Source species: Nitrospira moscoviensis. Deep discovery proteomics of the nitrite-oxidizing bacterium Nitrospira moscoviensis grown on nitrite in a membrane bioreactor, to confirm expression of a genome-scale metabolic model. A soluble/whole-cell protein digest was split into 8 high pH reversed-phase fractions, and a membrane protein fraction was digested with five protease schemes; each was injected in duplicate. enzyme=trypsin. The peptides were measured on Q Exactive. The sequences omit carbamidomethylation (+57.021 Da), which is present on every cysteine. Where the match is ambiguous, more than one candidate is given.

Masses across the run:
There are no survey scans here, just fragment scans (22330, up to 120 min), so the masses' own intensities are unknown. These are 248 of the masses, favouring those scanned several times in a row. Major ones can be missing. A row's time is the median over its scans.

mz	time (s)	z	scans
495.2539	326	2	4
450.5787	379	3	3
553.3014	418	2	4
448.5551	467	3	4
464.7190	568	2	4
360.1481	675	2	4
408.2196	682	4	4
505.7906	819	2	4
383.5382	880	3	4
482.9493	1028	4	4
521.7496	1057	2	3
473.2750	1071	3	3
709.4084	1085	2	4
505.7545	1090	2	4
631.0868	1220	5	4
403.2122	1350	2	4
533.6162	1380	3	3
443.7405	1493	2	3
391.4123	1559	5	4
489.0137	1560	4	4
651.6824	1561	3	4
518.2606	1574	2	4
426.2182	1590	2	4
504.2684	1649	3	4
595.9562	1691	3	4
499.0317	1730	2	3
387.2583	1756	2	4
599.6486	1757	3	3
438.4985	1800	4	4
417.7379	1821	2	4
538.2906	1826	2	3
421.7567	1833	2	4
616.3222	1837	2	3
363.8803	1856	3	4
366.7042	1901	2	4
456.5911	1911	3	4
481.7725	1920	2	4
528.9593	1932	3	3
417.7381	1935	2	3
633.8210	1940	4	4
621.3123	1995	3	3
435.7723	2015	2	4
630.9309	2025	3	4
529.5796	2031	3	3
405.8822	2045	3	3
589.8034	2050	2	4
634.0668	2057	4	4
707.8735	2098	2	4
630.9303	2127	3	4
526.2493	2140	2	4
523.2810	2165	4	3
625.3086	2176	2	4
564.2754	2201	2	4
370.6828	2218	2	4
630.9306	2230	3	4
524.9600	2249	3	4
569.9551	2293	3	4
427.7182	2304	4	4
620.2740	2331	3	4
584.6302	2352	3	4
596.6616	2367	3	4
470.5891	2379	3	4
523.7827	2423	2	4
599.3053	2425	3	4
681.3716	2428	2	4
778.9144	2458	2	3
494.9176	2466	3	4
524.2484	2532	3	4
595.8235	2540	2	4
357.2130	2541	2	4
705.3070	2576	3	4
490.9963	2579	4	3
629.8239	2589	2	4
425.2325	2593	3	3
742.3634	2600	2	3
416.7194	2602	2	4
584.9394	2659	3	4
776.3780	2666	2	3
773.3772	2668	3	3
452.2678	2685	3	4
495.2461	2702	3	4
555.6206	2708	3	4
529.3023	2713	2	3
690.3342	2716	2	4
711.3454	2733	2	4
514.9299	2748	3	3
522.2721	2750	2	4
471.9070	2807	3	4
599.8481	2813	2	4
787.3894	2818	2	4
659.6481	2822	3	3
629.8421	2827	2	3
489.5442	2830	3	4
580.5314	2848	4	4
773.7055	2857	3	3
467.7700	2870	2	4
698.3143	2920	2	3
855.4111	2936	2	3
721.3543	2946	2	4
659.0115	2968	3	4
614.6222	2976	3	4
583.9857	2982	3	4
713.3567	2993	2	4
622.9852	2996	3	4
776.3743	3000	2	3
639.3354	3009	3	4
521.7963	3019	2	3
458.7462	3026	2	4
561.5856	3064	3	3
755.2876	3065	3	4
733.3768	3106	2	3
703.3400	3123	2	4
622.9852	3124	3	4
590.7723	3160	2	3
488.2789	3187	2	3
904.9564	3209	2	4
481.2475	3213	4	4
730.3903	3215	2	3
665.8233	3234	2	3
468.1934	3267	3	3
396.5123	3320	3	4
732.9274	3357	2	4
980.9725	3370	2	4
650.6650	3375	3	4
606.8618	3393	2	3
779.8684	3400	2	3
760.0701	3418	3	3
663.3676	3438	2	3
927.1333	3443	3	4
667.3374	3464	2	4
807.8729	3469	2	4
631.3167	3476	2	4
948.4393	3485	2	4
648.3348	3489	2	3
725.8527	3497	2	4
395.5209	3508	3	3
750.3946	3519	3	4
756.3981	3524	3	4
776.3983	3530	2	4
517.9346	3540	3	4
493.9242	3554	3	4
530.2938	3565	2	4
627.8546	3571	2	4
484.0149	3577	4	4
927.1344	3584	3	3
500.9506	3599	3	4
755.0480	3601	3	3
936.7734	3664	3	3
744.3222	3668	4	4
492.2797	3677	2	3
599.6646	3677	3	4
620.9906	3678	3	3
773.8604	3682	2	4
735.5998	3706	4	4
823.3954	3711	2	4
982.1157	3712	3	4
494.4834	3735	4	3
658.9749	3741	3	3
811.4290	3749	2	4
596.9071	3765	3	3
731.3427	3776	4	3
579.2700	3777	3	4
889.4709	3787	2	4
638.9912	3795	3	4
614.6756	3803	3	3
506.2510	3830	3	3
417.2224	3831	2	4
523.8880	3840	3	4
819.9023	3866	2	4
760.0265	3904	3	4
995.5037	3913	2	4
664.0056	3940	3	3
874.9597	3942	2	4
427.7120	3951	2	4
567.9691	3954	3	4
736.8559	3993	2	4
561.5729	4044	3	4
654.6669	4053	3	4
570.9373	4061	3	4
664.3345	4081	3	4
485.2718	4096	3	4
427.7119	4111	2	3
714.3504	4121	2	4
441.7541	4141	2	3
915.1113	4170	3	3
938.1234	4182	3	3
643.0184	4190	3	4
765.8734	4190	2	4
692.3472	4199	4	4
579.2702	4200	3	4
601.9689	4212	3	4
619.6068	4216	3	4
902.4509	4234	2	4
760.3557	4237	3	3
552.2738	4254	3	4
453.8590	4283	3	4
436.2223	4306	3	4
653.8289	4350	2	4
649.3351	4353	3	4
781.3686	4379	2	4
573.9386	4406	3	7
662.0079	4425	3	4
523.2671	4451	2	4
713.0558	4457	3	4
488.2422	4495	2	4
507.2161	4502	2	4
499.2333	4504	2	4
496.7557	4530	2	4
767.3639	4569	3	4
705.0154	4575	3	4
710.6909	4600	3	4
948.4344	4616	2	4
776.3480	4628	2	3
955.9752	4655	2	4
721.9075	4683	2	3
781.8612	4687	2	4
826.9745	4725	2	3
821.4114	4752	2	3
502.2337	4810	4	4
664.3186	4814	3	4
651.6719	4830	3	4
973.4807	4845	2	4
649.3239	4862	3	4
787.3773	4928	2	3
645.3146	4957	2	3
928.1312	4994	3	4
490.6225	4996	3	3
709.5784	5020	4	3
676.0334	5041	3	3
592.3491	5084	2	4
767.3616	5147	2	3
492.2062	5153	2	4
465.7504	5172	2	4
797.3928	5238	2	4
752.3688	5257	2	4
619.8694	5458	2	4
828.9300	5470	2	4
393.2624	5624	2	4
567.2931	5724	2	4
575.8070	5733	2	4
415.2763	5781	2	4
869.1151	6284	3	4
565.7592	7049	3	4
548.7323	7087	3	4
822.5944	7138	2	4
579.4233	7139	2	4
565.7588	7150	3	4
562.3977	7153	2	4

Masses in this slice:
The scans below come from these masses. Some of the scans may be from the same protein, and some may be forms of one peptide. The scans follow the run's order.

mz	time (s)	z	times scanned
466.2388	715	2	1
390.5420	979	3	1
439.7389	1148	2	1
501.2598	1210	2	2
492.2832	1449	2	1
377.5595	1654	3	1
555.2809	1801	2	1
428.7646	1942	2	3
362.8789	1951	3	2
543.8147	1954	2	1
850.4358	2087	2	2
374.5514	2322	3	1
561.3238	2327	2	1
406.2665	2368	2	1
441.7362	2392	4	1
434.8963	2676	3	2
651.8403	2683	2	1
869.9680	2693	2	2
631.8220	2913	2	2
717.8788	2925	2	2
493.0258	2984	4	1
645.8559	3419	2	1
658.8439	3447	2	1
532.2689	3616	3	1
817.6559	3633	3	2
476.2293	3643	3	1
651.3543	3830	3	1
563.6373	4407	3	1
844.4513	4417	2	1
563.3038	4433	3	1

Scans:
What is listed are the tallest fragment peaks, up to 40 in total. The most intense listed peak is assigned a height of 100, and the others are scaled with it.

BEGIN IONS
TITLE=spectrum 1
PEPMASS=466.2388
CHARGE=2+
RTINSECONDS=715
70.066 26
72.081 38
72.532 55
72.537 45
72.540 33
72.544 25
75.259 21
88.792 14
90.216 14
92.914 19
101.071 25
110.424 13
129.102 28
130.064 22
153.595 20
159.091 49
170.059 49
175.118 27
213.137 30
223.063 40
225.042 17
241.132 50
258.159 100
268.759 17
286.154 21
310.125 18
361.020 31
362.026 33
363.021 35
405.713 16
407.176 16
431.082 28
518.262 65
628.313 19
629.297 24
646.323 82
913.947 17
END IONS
Marked peaks:
- 175.118: y1 +R
- 518.262: y5
- 646.323: y6 +Q
- 286.154: b2 +WV
- 629.297: b6
- 628.313: y6-H2O
- 258.159: a2
- 72.081: imm(V)
- 101.071: imm(Q)
- 159.091: imm(W)
Top hit: WVQSAGQR
Confidence: 99%
Runners-up: none

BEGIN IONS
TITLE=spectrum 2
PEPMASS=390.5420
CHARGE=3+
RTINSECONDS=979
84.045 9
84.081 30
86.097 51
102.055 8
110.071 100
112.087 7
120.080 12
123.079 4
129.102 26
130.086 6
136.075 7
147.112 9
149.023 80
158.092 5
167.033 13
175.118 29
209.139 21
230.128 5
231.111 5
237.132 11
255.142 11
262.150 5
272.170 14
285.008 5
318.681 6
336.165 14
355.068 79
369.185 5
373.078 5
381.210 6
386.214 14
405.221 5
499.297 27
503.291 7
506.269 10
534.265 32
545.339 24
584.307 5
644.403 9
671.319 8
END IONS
Marked peaks:
- 175.118: y1 +R
- 272.170: y2 +P
- 386.214: y3 +N
- 499.297: y4 +L
- 318.681: y5^2 +H
- 405.221: b3 +RFT
- 534.265: b4 +E
- 671.319: b5 +H
- 336.165: b5^2
- 158.092: y1-NH3
- 255.142: y2-NH3
- 369.185: y3-NH3
- 506.269: a4
- 84.045: imm(E-H2O)
- 86.097: imm(L/I)
- 102.055: imm(E)
- 110.071: imm(H)
- 112.087: imm(R-NH3)
- 120.080: imm(F)
Top hit: RFTEHLNPR
Confidence: 99%
Runners-up: none

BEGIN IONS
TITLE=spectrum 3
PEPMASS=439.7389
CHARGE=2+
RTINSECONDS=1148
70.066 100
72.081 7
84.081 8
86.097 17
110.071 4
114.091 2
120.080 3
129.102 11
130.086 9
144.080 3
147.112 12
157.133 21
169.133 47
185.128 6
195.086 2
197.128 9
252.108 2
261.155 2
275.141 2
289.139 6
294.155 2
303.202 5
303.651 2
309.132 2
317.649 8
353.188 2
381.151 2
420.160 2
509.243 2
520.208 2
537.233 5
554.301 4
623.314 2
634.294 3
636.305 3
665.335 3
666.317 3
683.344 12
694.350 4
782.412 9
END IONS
Marked peaks:
- 147.112: y1 +K
- 261.155: y2 +N
- 623.314: y6
- 694.350: y7 +A
- 185.128: b2 +AI
- 129.102: y1-H2O
- 130.086: y1-NH3
- 157.133: a2
- 84.081: imm(K-NH3)
- 86.097: imm(L/I)
- 120.080: imm(F)
Top hit: AIAGGFTNK
Confidence: 99%
Runners-up: none

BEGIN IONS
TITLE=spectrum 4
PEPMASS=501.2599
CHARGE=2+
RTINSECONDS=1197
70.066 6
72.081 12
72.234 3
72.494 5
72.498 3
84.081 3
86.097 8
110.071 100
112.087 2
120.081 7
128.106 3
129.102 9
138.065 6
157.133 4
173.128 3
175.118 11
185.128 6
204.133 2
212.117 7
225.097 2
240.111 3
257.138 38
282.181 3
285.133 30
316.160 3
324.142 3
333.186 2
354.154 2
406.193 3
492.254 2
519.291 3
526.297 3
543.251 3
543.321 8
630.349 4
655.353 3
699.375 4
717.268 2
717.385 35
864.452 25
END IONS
Marked peaks:
- 175.118: y1 +R
- 333.186: y3 +AS
- 543.321: y5 +PI
- 630.349: y6 +S
- 717.385: y7 +S
- 864.452: y8 +F
- 285.133: b2 +HF
- 316.160: y3-NH3
- 526.297: y5-NH3
- 699.375: y7-H2O
- 354.154: b3-H2O
- 257.138: a2
- 492.254: p-H2O^2
- 157.133: internal IA-CO
- 185.128: internal IA
- 282.181: internal PIA
- 70.066: imm(P)
- 86.097: imm(L/I)
- 110.071: imm(H)
- 112.087: imm(R-NH3)
- 120.081: imm(F)
Top hit: HFSSPIASR
Confidence: 99%
Runners-up: none

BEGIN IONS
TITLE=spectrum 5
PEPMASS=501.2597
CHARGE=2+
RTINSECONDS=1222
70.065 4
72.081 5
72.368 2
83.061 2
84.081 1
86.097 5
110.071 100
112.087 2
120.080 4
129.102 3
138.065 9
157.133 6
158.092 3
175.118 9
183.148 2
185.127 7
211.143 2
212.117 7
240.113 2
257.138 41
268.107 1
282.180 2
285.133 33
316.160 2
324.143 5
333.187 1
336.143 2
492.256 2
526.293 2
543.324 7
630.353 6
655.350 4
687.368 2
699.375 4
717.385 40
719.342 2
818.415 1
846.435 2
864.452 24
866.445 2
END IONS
The same precursor as scan 4 and at about the same time. Recurring here: scan 4's b2, y1, y3, y5, y6, y7 and y8.
Marked peaks:
- 175.118: y1 +R
- 333.187: y3 +AS
- 543.324: y5 +PI
- 630.353: y6 +S
- 717.385: y7 +S
- 864.452: y8 +F
- 285.133: b2 +HF
- 158.092: y1-NH3
- 316.160: y3-NH3
- 526.293: y5-NH3
- 699.375: y7-H2O
- 846.435: y8-H2O
- 257.138: a2
- 492.256: p-H2O^2
- 157.133: internal IA-CO
- 183.148: internal PI-CO
- 185.127: internal IA
- 211.143: internal PI
- 282.180: internal PIA
- 70.065: imm(P)
- 86.097: imm(L/I)
- 110.071: imm(H)
- 112.087: imm(R-NH3)
- 120.080: imm(F)
Top hit: HFSSPIASR
Confidence: 99%
Runners-up: none

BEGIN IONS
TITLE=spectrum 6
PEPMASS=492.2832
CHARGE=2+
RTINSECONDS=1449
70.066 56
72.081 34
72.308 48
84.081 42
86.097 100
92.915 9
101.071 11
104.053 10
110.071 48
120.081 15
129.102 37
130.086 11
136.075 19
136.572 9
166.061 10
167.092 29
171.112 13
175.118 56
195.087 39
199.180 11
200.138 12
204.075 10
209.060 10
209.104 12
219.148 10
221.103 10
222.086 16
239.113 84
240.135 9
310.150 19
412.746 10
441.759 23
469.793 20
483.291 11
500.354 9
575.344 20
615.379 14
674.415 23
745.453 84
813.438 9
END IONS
Marked peaks:
- 175.118: y1 +R
- 575.344: y5
- 674.415: y6 +V
- 745.453: y7 +A
- 441.759: y8^2 +H
- 239.113: b2 +TH
- 310.150: b3 +A
- 221.103: b2-H2O
- 171.112: internal AV
- 209.104: internal HA
- 72.081: imm(V)
- 86.097: imm(L/I)
- 110.071: imm(H)
Top hit: THAVSLSLR
Confidence: 99%
Runners-up: none

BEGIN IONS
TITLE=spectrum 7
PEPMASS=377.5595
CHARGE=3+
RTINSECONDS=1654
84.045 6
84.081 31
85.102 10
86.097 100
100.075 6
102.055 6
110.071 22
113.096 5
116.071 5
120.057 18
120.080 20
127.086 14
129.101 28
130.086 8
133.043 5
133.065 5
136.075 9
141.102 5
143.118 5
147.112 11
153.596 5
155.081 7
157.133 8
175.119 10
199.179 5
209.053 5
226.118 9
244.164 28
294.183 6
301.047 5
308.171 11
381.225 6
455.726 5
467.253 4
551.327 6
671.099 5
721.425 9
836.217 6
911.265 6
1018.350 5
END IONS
Marked peaks:
- 147.112: y1 +K
- 244.164: y2 +P
- 381.225: y3 +H
- 551.327: y5 +AV
- 721.425: y7 +GI
- 467.253: b6
- 129.101: y1-H2O
- 130.086: y1-NH3
- 157.133: a2
- 127.086: internal GP-CO
- 155.081: internal GP
- 226.118: internal AGP
- 308.171: internal AVH
- 84.081: imm(K-NH3)
- 86.097: imm(L/I)
- 110.071: imm(H)
Top hit: LAGPAGIAVHPK
Confidence: 99%
Runners-up: none

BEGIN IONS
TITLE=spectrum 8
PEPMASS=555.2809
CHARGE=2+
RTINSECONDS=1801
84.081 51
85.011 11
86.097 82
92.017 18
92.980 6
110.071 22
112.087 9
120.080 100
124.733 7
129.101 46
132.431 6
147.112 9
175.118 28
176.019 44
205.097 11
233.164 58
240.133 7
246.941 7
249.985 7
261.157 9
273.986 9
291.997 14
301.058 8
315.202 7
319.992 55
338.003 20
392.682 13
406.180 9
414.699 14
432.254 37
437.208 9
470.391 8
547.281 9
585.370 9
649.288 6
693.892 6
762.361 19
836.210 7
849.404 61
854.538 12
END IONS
Marked peaks:
- 175.118: y1 +R
- 432.254: y4 +GTV
- 547.281: y5 +D
- 762.361: y8 +GSA
- 849.404: y9 +S
- 261.157: b2 +LF
- 233.164: a2
- 86.097: imm(L/I)
- 112.087: imm(R-NH3)
- 120.080: imm(F)
Top hit: LFSGSADGTVR
Confidence: 99%
Runners-up: none

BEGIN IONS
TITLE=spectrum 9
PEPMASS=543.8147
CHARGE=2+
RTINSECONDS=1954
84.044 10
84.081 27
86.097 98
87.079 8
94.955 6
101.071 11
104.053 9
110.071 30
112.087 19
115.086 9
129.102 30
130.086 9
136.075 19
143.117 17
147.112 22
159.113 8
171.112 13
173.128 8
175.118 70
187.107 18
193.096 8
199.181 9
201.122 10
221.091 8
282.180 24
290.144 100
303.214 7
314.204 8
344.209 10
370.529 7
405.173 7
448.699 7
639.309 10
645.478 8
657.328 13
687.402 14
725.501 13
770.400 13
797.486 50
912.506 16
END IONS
Marked peaks:
- 175.118: y1 +R
- 290.144: y2 +D
- 405.173: y3 +D
- 187.107: b2 +VS
- 797.486: b7
- 912.506: b8 +D
- 657.328: y5-NH3
- 282.180: b3-H2O
- 159.113: a2
- 173.128: internal SL-CO
- 201.122: internal SL
- 314.204: internal SLL
- 86.097: imm(L/I)
- 112.087: imm(R-NH3)
Top hit: VSLLIRDDR
Confidence: 99%
Runners-up: none

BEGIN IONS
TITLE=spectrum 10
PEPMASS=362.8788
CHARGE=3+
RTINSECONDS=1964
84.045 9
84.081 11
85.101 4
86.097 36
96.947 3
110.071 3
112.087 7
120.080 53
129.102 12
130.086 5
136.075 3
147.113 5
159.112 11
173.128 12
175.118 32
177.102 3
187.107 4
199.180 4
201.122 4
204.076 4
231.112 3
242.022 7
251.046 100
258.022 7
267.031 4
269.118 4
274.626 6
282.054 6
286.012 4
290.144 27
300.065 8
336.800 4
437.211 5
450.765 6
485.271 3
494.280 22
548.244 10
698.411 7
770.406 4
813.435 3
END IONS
The same neutral mass as scan 9, in a different charge state and at about the same time. Shared peaks include that scan's b2, y1 and y2.
Marked peaks:
- 175.118: y1 +R
- 290.144: y2 +D
- 450.765: y7^2
- 494.280: y8^2 +S
- 187.107: b2 +VS
- 770.406: y6-NH3
- 485.271: y8-H2O^2
- 159.112: a2
- 86.097: imm(L/I)
- 112.087: imm(R-NH3)
Top hit: VSLLIRDDR
Confidence: 98%
Runners-up: none

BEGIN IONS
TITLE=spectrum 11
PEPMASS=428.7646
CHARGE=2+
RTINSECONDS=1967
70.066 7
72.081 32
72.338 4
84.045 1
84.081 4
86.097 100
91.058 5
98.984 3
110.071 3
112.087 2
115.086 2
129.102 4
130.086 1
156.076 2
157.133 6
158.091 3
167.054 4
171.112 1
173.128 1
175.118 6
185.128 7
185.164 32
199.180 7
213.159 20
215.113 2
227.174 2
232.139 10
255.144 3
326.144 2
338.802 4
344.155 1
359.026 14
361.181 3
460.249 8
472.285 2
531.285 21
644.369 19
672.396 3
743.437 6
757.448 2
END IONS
Marked peaks:
- 175.118: y1 +R
- 232.139: y2 +G
- 361.181: y3 +E
- 460.249: y4 +V
- 531.285: y5 +A
- 644.369: y6 +I
- 757.448: y7 +L
- 213.159: b2 +VL
- 158.091: y1-NH3
- 215.113: y2-NH3
- 344.155: y3-NH3
- 185.164: a2
- 157.133: internal IA-CO
- 171.112: internal AV
- 185.128: internal IA
- 199.180: internal LI-CO
- 227.174: internal LI
- 72.081: imm(V)
- 84.045: imm(E-H2O)
- 86.097: imm(L/I)
- 112.087: imm(R-NH3)
Top hit: VLIAVEGR
Confidence: 99%
Runners-up: none

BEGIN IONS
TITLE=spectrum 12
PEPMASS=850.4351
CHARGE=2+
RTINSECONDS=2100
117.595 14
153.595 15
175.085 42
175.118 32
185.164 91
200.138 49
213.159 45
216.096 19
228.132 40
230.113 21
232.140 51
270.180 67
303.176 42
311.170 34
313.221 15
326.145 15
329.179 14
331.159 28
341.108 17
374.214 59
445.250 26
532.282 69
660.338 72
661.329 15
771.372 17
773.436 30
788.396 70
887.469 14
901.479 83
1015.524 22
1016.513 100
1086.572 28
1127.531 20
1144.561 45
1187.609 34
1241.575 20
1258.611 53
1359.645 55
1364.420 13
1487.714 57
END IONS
Marked peaks:
- 175.118: y1 +R
- 232.140: y2 +G
- 303.176: y3 +A
- 374.214: y4 +A
- 445.250: y5 +A
- 532.282: y6 +S
- 660.338: y7 +Q
- 788.396: y8 +Q
- 901.479: y9 +L
- 1016.513: y10 +D
- 1144.561: y11 +Q
- 1258.611: y12 +N
- 1359.645: y13 +T
- 1487.714: y15 +GA
- 213.159: b2 +IV
- 270.180: b3 +G
- 771.372: y8-NH3
- 1127.531: y11-NH3
- 1241.575: y12-NH3
- 185.164: a2
- 216.096: internal TN
- 228.132: internal VGA
- 230.113: internal GAT
- 329.179: internal VGAT
Top hit: IVGATNQDLQQSAAAGR
Confidence: 99%
Runners-up: none

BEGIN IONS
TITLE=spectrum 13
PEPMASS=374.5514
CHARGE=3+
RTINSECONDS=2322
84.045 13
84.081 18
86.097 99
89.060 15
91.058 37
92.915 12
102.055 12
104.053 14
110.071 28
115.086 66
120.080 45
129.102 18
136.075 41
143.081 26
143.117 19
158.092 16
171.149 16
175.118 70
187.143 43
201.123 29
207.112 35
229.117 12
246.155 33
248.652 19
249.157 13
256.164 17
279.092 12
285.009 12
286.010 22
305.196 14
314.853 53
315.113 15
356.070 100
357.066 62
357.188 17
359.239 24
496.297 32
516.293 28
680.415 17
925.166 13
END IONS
Marked peaks:
- 175.118: y1 +R
- 359.239: y3 +AI
- 496.297: y4 +H
- 248.652: y4^2
- 305.196: y5^2 +L
- 680.415: y6 +A
- 143.081: b2 +AA
- 158.092: y1-NH3
- 115.086: a2
- 256.164: internal AAL
- 84.045: imm(E-H2O)
- 86.097: imm(L/I)
- 102.055: imm(E)
- 110.071: imm(H)
Top hit: AAVEAALHAIR
Confidence: 99%
Runners-up: none

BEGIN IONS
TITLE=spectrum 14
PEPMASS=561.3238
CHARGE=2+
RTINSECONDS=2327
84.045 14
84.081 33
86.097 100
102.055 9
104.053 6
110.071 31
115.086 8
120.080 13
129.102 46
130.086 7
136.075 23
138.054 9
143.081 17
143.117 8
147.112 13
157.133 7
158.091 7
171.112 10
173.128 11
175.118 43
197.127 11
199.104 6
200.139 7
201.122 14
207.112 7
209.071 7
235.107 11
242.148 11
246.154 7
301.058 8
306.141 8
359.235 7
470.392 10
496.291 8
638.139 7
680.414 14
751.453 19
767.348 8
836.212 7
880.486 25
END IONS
Same neutral mass as scan 13, in a different charge state and at about the same time. Shared peaks include scan 13's b2, y1, y3, y4 and y6.
Marked peaks:
- 175.118: y1 +R
- 359.235: y3 +AI
- 496.291: y4 +H
- 680.414: y6 +AL
- 751.453: y7 +A
- 880.486: y8 +E
- 143.081: b2 +AA
- 242.148: b3 +V
- 158.091: y1-NH3
- 115.086: a2
- 143.117: internal AV-CO
- 171.112: internal AV
- 84.045: imm(E-H2O)
- 86.097: imm(L/I)
- 102.055: imm(E)
- 110.071: imm(H)
Top hit: AAVEAALHAIR
Confidence: 99%
Runners-up: none

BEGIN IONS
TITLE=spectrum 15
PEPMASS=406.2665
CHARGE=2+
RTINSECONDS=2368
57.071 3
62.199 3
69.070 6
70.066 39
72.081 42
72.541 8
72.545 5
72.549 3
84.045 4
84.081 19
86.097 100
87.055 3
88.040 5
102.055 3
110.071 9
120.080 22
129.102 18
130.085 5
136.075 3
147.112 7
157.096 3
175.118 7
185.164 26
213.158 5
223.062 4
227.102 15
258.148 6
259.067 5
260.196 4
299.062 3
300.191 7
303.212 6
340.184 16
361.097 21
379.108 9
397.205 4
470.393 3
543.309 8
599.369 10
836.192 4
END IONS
Marked peaks:
- 147.112: y1 +K
- 260.196: y2 +I
- 599.369: y5 +PEL
- 300.191: y5^2
- 213.158: b2 +IV
- 129.102: y1-H2O
- 130.085: y1-NH3
- 185.164: a2
- 227.102: internal PE
- 340.184: internal PEL
- 70.066: imm(P)
- 72.081: imm(V)
- 84.045: imm(E-H2O)
- 84.081: imm(K-NH3)
- 86.097: imm(L/I)
- 102.055: imm(E)
Top hit: IVPELIK
Confidence: 90%
Runners-up: none

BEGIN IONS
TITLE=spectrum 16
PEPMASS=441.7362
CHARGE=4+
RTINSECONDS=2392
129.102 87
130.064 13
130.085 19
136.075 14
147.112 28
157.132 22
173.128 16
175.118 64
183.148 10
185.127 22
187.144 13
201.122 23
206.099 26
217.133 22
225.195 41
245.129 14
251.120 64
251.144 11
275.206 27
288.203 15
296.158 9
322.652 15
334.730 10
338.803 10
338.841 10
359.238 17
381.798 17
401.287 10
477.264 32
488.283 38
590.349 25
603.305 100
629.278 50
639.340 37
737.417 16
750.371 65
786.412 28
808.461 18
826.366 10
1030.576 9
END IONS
Marked peaks:
- 147.112: y1 +K
- 275.206: y2 +K
- 477.264: y4 +SD
- 590.349: y5 +L
- 737.417: y6 +F
- 808.461: y7 +A
- 322.652: b6^2
- 129.102: y1-H2O
- 130.085: y1-NH3
- 488.283: y9-NH3^2
- 826.366: b8-NH3
Top hit: SGKDQQQALAFLSDKK
Confidence: 90%
Runners-up: none

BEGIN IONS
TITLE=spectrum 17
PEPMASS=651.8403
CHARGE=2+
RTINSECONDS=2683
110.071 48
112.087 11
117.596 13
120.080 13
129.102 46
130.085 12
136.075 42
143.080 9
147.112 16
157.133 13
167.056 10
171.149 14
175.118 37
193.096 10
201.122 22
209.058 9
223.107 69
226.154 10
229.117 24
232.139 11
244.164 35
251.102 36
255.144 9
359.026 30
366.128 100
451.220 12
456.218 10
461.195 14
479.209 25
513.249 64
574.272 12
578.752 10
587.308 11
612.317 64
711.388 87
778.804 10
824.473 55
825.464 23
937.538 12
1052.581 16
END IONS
Marked peaks:
- 175.118: y1 +R
- 232.139: y2 +G
- 513.249: y5 +GSH
- 612.317: y6 +V
- 711.388: y7 +V
- 824.473: y8 +L
- 1052.581: y10 +DL
- 251.102: b2 +SY
- 366.128: b3 +D
- 479.209: b4 +L
- 223.107: a2
- 451.220: a4
- 201.122: internal DL-CO
- 229.117: internal DL
- 110.071: imm(H)
- 112.087: imm(R-NH3)
- 136.075: imm(Y)
Top hit: SYDLLVVGSHGR
Confidence: 99%
Runners-up: none

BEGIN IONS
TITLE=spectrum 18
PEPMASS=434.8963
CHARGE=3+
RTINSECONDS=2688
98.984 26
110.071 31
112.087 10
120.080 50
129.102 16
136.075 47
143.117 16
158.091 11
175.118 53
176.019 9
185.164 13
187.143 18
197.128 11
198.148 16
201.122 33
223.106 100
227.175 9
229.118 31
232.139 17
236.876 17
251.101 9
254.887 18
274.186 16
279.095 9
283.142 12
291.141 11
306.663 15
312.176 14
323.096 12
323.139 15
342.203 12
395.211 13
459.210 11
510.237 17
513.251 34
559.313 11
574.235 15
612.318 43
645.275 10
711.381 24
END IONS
The same neutral mass as scan 17, at another charge and at about the same time. Recurring here: that scan's b2, y1, y2, y5, y6 and y7.
Marked peaks:
- 175.118: y1 +R
- 232.139: y2 +G
- 513.251: y5 +GSH
- 612.318: y6 +V
- 306.663: y6^2
- 711.381: y7 +V
- 251.101: b2 +SY
- 158.091: y1-NH3
- 223.106: a2
- 201.122: internal DL-CO
- 227.175: internal LL
- 229.118: internal DL
- 279.095: internal YD
- 342.203: internal DLL
- 110.071: imm(H)
- 112.087: imm(R-NH3)
- 136.075: imm(Y)
Top hit: SYDLLVVGSHGR
Confidence: 99%
Runners-up: none

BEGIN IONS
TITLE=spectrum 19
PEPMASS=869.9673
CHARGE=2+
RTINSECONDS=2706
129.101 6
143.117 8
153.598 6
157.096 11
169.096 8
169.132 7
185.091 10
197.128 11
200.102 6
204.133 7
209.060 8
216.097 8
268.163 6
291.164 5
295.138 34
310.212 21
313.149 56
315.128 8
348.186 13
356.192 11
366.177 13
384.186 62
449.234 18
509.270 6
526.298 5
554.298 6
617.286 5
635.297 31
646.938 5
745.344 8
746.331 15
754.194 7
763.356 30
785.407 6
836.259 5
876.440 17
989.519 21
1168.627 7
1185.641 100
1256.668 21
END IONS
Marked peaks:
- 204.133: y2 +GK
- 291.164: y3 +S
- 348.186: y4 +G
- 449.234: y5 +T
- 635.297: y7 +GE
- 763.356: y8 +Q
- 876.440: y9 +I
- 989.519: y10 +L
- 1185.641: y12 +PV
- 1256.668: y13 +A
- 268.163: b3 +VAP
- 554.298: b6 +SQA
- 129.101: y1-H2O
- 617.286: y7-H2O
- 745.344: y8-H2O
- 746.331: y8-NH3
- 1168.627: y12-NH3
- 143.117: a2
- 526.298: a6
- 157.096: internal PS-CO
- 169.096: internal AP
- 169.132: internal PV-CO
- 185.091: internal PS
- 197.128: internal PV
- 200.102: internal QA
- 216.097: internal SQ
- 295.138: internal PSQ-H2O
- 310.212: internal PVL
- 313.149: internal PSQ
- 315.128: internal QGE
- 384.186: internal APSQ
Top hit: VAPSQAPVLIQGETGSGK
Confidence: 99%
Runners-up: none

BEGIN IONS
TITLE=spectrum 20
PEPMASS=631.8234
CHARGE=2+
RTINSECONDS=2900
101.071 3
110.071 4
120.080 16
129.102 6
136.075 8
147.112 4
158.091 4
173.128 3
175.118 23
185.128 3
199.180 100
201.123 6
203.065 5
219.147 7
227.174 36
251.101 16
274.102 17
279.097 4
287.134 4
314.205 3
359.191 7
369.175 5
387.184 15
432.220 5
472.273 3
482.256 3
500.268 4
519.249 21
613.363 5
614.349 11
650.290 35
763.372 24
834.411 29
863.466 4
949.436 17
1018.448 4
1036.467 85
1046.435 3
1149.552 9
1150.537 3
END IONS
Marked peaks:
- 175.118: y1 +R
- 432.220: y3 +QE
- 519.249: y4 +S
- 650.290: y5 +M
- 763.372: y6 +L
- 834.411: y7 +A
- 949.436: y8 +D
- 1036.467: y9 +S
- 1149.552: y10 +L
- 227.174: b2 +IL
- 314.205: b3 +S
- 500.268: b5 +DA
- 158.091: y1-NH3
- 287.134: y2-NH3
- 1018.448: y9-H2O
- 482.256: b5-H2O
- 199.180: a2
- 472.273: a5
- 173.128: internal LS-CO
- 185.128: internal AL
- 201.123: internal LS
- 203.065: internal SD
- 274.102: internal SDA
- 387.184: internal LSDA
- 101.071: imm(Q)
Top hit: ILSDALMSQER
Confidence: 99%
Runners-up: none

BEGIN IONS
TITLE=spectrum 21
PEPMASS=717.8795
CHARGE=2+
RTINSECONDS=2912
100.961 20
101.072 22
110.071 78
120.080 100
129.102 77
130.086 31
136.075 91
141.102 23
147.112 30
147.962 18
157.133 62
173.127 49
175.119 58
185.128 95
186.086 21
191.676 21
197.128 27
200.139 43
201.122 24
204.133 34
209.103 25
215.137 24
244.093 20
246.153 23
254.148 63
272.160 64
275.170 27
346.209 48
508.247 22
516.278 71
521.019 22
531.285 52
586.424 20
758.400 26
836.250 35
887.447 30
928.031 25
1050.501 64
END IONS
Marked peaks: none
Top hit: not identified

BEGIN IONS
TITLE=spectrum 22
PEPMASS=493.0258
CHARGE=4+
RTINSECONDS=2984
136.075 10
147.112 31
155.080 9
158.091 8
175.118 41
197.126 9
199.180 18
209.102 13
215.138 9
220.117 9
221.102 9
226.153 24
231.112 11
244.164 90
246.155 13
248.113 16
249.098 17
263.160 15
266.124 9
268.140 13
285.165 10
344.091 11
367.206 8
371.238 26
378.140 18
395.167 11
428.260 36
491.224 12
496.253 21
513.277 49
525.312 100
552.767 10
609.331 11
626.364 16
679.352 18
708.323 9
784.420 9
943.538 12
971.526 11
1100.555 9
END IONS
Marked peaks:
- 147.112: y1 +K
- 244.164: y2 +P
- 285.165: b2 +QR
- 513.277: b4 +VE
- 626.364: b5 +L
- 226.153: y2-H2O
- 784.420: y13-H2O^2
- 268.140: b2-NH3
- 367.206: b3-NH3
- 496.253: b4-NH3
- 609.331: b5-NH3
- 136.075: imm(Y)
Top hit: QRVELEEQARPYLIPK
Confidence: 90%
Runners-up: none

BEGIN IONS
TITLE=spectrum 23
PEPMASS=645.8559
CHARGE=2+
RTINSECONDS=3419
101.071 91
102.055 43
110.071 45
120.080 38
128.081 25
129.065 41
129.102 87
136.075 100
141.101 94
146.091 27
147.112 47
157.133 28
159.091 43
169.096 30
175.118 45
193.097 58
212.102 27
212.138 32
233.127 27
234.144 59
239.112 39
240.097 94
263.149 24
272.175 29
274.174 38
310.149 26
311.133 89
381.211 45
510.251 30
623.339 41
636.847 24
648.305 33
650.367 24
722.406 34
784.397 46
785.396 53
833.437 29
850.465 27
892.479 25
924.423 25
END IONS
Marked peaks:
- 147.112: y1 +K
- 234.144: y2 +S
- 381.211: y3 +F
- 510.251: y4 +E
- 623.339: y5 +L
- 722.406: y6 +V
- 850.465: y7 +Q
- 129.102: y1-H2O
- 833.437: y7-NH3
- 239.112: b2-H2O
- 240.097: b2-NH3
- 310.149: b3-H2O
- 311.133: b3-NH3
- 892.479: b8-H2O
- 101.071: a1
- 636.847: p-H2O^2
- 102.055: imm(E)
- 120.080: imm(F)
Top hit: QQAIQVLEFSK
Confidence: 99%
Runners-up: none

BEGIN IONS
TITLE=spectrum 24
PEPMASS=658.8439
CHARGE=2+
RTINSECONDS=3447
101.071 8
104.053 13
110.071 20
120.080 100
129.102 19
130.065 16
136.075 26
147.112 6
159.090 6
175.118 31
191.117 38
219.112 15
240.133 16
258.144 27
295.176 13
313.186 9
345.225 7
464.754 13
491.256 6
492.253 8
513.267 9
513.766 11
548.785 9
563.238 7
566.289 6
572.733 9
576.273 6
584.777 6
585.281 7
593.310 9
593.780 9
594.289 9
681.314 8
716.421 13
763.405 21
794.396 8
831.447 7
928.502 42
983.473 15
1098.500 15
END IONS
Marked peaks:
- 175.118: y1 +R
- 716.421: y6
- 831.447: y7 +D
- 928.502: y8 +P
- 464.754: y8^2
- 258.144: b3 +VGT
- 240.133: b3-H2O
- 129.102: a2
- 104.053: imm(M)
Top hit: VGTMPDESILVR
Confidence: 90%
Runners-up: none

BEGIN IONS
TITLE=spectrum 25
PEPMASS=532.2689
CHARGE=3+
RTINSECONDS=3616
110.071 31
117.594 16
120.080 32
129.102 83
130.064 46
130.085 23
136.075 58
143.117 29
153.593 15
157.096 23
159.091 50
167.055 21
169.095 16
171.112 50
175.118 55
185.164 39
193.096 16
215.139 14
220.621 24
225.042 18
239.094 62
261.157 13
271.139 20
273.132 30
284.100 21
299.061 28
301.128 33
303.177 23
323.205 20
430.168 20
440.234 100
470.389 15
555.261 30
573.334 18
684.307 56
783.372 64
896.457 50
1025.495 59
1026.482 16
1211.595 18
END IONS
Marked peaks:
- 175.118: y1 +R
- 303.177: y3 +GA
- 440.234: y4 +H
- 220.621: y4^2
- 555.261: y5 +D
- 684.307: y6 +E
- 783.372: y7 +V
- 896.457: y8 +L
- 1025.495: y9 +E
- 1211.595: y10 +W
- 171.112: b2 +IG
- 143.117: a2
- 129.102: internal GV-CO
- 157.096: internal GV
- 271.139: internal GVN
- 273.132: internal NW-CO
- 301.128: internal NW
- 430.168: internal NWE
- 110.071: imm(H)
- 159.091: imm(W)
Top hit: IGVNWELVEDHGAR
Confidence: 99%
Runners-up: none

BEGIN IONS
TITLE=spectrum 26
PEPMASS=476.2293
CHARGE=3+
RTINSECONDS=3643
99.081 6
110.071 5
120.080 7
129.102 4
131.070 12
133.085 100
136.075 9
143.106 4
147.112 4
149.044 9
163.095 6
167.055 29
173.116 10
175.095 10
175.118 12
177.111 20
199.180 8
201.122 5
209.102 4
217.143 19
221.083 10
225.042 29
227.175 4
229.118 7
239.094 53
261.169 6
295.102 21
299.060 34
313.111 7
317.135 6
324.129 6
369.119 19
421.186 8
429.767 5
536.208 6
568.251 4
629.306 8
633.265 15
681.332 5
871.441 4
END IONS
Marked peaks:
- 175.118: y1 +R
- 536.208: y4 +DMD
- 633.265: y5 +P
- 317.135: y5^2
- 209.102: b2 +AH
- 324.129: b3 +D
- 421.186: b4 +P
- 568.251: b5 +F
- 681.332: b6 +L
- 110.071: imm(H)
- 120.080: imm(F)
Top hit: AHDPFLIPDMDR
Confidence: 90%
Runners-up: none

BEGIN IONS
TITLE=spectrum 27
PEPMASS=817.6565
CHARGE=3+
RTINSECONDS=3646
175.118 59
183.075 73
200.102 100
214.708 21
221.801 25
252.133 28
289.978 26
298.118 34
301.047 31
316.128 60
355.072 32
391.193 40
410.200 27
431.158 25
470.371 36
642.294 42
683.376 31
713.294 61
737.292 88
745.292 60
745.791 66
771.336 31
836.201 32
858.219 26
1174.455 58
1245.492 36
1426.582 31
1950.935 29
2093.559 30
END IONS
Marked peaks: none
Top hit: unidentified

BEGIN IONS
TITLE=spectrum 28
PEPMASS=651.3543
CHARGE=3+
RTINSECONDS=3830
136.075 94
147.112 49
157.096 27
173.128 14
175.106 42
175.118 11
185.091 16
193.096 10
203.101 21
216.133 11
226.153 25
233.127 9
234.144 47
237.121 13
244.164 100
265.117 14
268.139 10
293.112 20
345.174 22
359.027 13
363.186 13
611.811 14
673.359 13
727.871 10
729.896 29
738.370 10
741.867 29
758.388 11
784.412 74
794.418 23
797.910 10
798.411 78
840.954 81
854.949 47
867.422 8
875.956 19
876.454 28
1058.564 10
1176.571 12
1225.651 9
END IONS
Against scan 22, this peptide measures about 17.03 Da lighter. Shared peaks include scan 22's y1 and y2. Shifted by that mass: scan 22's b2 to 268.139.
Marked peaks:
- 147.112: y1 +K
- 244.164: y2 +P
- 268.139: b2 +(pyro)-QR
- 738.370: b6
- 867.422: b7 +E
- 611.811: b10^2 +QAR
- 741.867: b12^2 +PY
- 798.411: b13^2 +L
- 854.949: b14^2 +I
- 226.153: y2-H2O
- 136.075: imm(Y)
Top hit: (pyro)-QRVELEEQARPYLIPK
Confidence: 99%
Runners-up: none

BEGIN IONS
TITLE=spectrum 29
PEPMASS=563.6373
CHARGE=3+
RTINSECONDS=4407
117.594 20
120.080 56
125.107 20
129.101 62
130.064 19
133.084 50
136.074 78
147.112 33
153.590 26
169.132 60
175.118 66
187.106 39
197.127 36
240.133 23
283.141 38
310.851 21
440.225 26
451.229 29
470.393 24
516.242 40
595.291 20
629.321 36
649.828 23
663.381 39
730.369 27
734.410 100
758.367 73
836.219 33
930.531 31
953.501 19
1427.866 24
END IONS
Marked peaks:
- 175.118: y1 +R
- 451.229: y3 +FE
- 663.381: y5 +VL
- 734.410: y6 +A
- 930.531: y8 +PV
- 516.242: b4
- 629.321: b5 +L
- 758.367: b6 +E
- 730.369: a6
- 120.080: imm(F)
Top hit: ERTELEPVAVLFER via the M+1 peak
Confidence: 99%
Runners-up: none

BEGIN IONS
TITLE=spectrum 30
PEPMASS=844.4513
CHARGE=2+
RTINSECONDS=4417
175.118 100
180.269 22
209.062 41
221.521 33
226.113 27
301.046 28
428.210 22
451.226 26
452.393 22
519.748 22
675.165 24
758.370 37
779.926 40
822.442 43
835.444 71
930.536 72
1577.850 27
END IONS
Marked peaks:
- 175.118: y1 +R
- 451.226: y3 +FE
- 930.536: y8
- 779.926: y13^2
- 428.210: b7^2
- 835.444: p-H2O^2
Top hit: ERTELEPVAVLFER
Confidence: 90%
Runners-up: none

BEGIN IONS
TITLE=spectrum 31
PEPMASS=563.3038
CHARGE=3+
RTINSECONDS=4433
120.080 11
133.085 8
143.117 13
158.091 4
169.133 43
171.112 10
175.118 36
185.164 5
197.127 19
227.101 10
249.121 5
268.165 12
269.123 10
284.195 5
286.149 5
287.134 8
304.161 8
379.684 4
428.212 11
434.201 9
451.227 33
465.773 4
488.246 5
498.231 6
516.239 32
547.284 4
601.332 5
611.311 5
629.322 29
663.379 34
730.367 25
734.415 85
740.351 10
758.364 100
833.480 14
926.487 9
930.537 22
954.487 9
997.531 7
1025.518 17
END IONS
The same neutral mass as scan 30, in a different charge state and at about the same time. Recurring here: scan 30's b7^2, y1, y3 and y8.
Marked peaks:
- 175.118: y1 +R
- 304.161: y2 +E
- 451.227: y3 +F
- 663.379: y5 +VL
- 734.415: y6 +A
- 833.480: y7 +V
- 930.537: y8 +P
- 465.773: y8^2
- 286.149: b2 +ER
- 516.239: b4 +TE
- 629.322: b5 +L
- 758.364: b6 +E
- 379.684: b6^2
- 428.212: b7^2 +P
- 954.487: b8 +V
- 1025.518: b9 +A
- 158.091: y1-NH3
- 287.134: y2-NH3
- 434.201: y3-NH3
- 547.284: y4-NH3
- 269.123: b2-NH3
- 498.231: b4-H2O
- 611.311: b5-H2O
- 740.351: b6-H2O
- 488.246: a4
- 730.367: a6
- 926.487: a8
- 997.531: a9
- 143.117: internal VA-CO
- 169.133: internal PV-CO
- 171.112: internal VA
- 197.127: internal PV
- 227.101: internal EP
- 268.165: internal PVA
- 284.195: internal AVL
- 120.080: imm(F)
Top hit: ERTELEPVAVLFER
Confidence: 99%
Runners-up: none

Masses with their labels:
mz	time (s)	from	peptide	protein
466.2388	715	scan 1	WVQSAGQR	ADP/GDP-polyphosphate phosphotransferase (A0A0K2GHC4)
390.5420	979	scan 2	RFTEHLNPR	ADP/GDP-polyphosphate phosphotransferase (A0A0K2GHC4)
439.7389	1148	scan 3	AIAGGFTNK	Uncharacterized protein (A0A0K2G711)
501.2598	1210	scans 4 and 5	HFSSPIASR	Putative Oligoendopeptidase F (A0A0K2GGB6)
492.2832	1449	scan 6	THAVSLSLR	PDZ domain-containing protein (A0A0K2GGA6)
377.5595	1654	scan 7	LAGPAGIAVHPK	SMP-30/Gluconolactonase/LRE-like region domain-containing protein (A0A0K2G820)
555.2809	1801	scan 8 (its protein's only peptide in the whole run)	LFSGSADGTVR	Uncharacterized protein (A0A0K2G969) (rests on one peptide)
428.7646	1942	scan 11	VLIAVEGR	Putative Universal stress protein (A0A0K2GH84)
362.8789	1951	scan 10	VSLLIRDDR	SMP-30/Gluconolactonase/LRE-like region domain-containing protein (A0A0K2G820)
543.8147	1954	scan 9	VSLLIRDDR	SMP-30/Gluconolactonase/LRE-like region domain-containing protein (A0A0K2G820)
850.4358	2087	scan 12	IVGATNQDLQQSAAAGR	zraR
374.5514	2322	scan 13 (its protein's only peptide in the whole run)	AAVEAALHAIR	fadB (rests on one peptide)
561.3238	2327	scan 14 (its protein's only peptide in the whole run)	AAVEAALHAIR	fadB (rests on one peptide)
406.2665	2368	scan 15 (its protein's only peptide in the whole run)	IVPELIK	Peptidase S1C, HtrA family (A0A0K2G8P6) (rests on one peptide)
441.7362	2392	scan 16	SGKDQQQALAFLSDKK	Putative (Glutamate-ammonia-ligase) adenylyltransferase, subunit A (Modular protein) (A0A0K2GAU2)
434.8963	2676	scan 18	SYDLLVVGSHGR	Putative Universal stress protein (A0A0K2GH84)
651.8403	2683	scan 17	SYDLLVVGSHGR	Putative Universal stress protein (A0A0K2GH84)
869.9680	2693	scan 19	VAPSQAPVLIQGETGSGK	zraR
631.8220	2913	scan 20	ILSDALMSQER	Putative Oligoendopeptidase F (A0A0K2GGB6)
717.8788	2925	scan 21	unknown	-
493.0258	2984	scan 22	QRVELEEQARPYLIPK	prfA
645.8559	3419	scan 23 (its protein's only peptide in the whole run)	QQAIQVLEFSK	DUF433 domain-containing protein (A0A0K2GGN7) (rests on one peptide)
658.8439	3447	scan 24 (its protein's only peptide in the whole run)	VGTMPDESILVR	Phospholipase/carboxylesterase/thioesterase domain-containing protein (A0A0K2GF54) (rests on one peptide)
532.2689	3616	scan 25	IGVNWELVEDHGAR	PDZ domain-containing protein (A0A0K2GGA6)
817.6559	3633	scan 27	unknown	-
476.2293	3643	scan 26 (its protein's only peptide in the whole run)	AHDPFLIPDMDR	recJ (rests on one peptide)
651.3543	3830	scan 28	(pyro)-QRVELEEQARPYLIPK	prfA
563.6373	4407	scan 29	ERTELEPVAVLFER via the M+1 peak	prfA
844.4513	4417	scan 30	ERTELEPVAVLFER	prfA
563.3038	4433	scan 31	ERTELEPVAVLFER	prfA

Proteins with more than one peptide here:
- Scans 1 and 2: 2 peptides of ADP/GDP-polyphosphate phosphotransferase (NITMOv2_3951, A0A0K2GHC4). These scans cover residues 109-116 and 135-143 of its 337 residues.
- Scans 4, 5 and 20: 2 peptides of Putative Oligoendopeptidase F (NITMOv2_3603, A0A0K2GGB6). These scans cover residues 257-265 and 432-442 of its 603 residues.
- Scans 6 and 25: 2 peptides of PDZ domain-containing protein (NITMOv2_3593, A0A0K2GGA6). These scans cover residues 263-271 and 323-336 of its 412 residues.
- Scans 7, 9 and 10: 2 peptides of SMP-30/Gluconolactonase/LRE-like region domain-containing protein (NITMOv2_0667, A0A0K2G820). These scans cover residues 187-207 of its 348 residues.
- Scans 11, 17 and 18: 2 peptides of Putative Universal stress protein (NITMOv2_3935, A0A0K2GH84). These scans cover residues 151-158 and 247-258 of its 285 residues.
- Scans 12 and 19: 2 peptides of Transcriptional regulatory protein ZraR (zraR, A0A0K2GBJ1). These scans cover residues 158-175 and 277-293 of its 445 residues.
- Scans 22, 28, 29, 30 and 31: 2 peptides of Peptide chain release factor 1 (prfA, A0A0K2G8F6). These scans cover residues 41-54 and 92-107 of its 359 residues.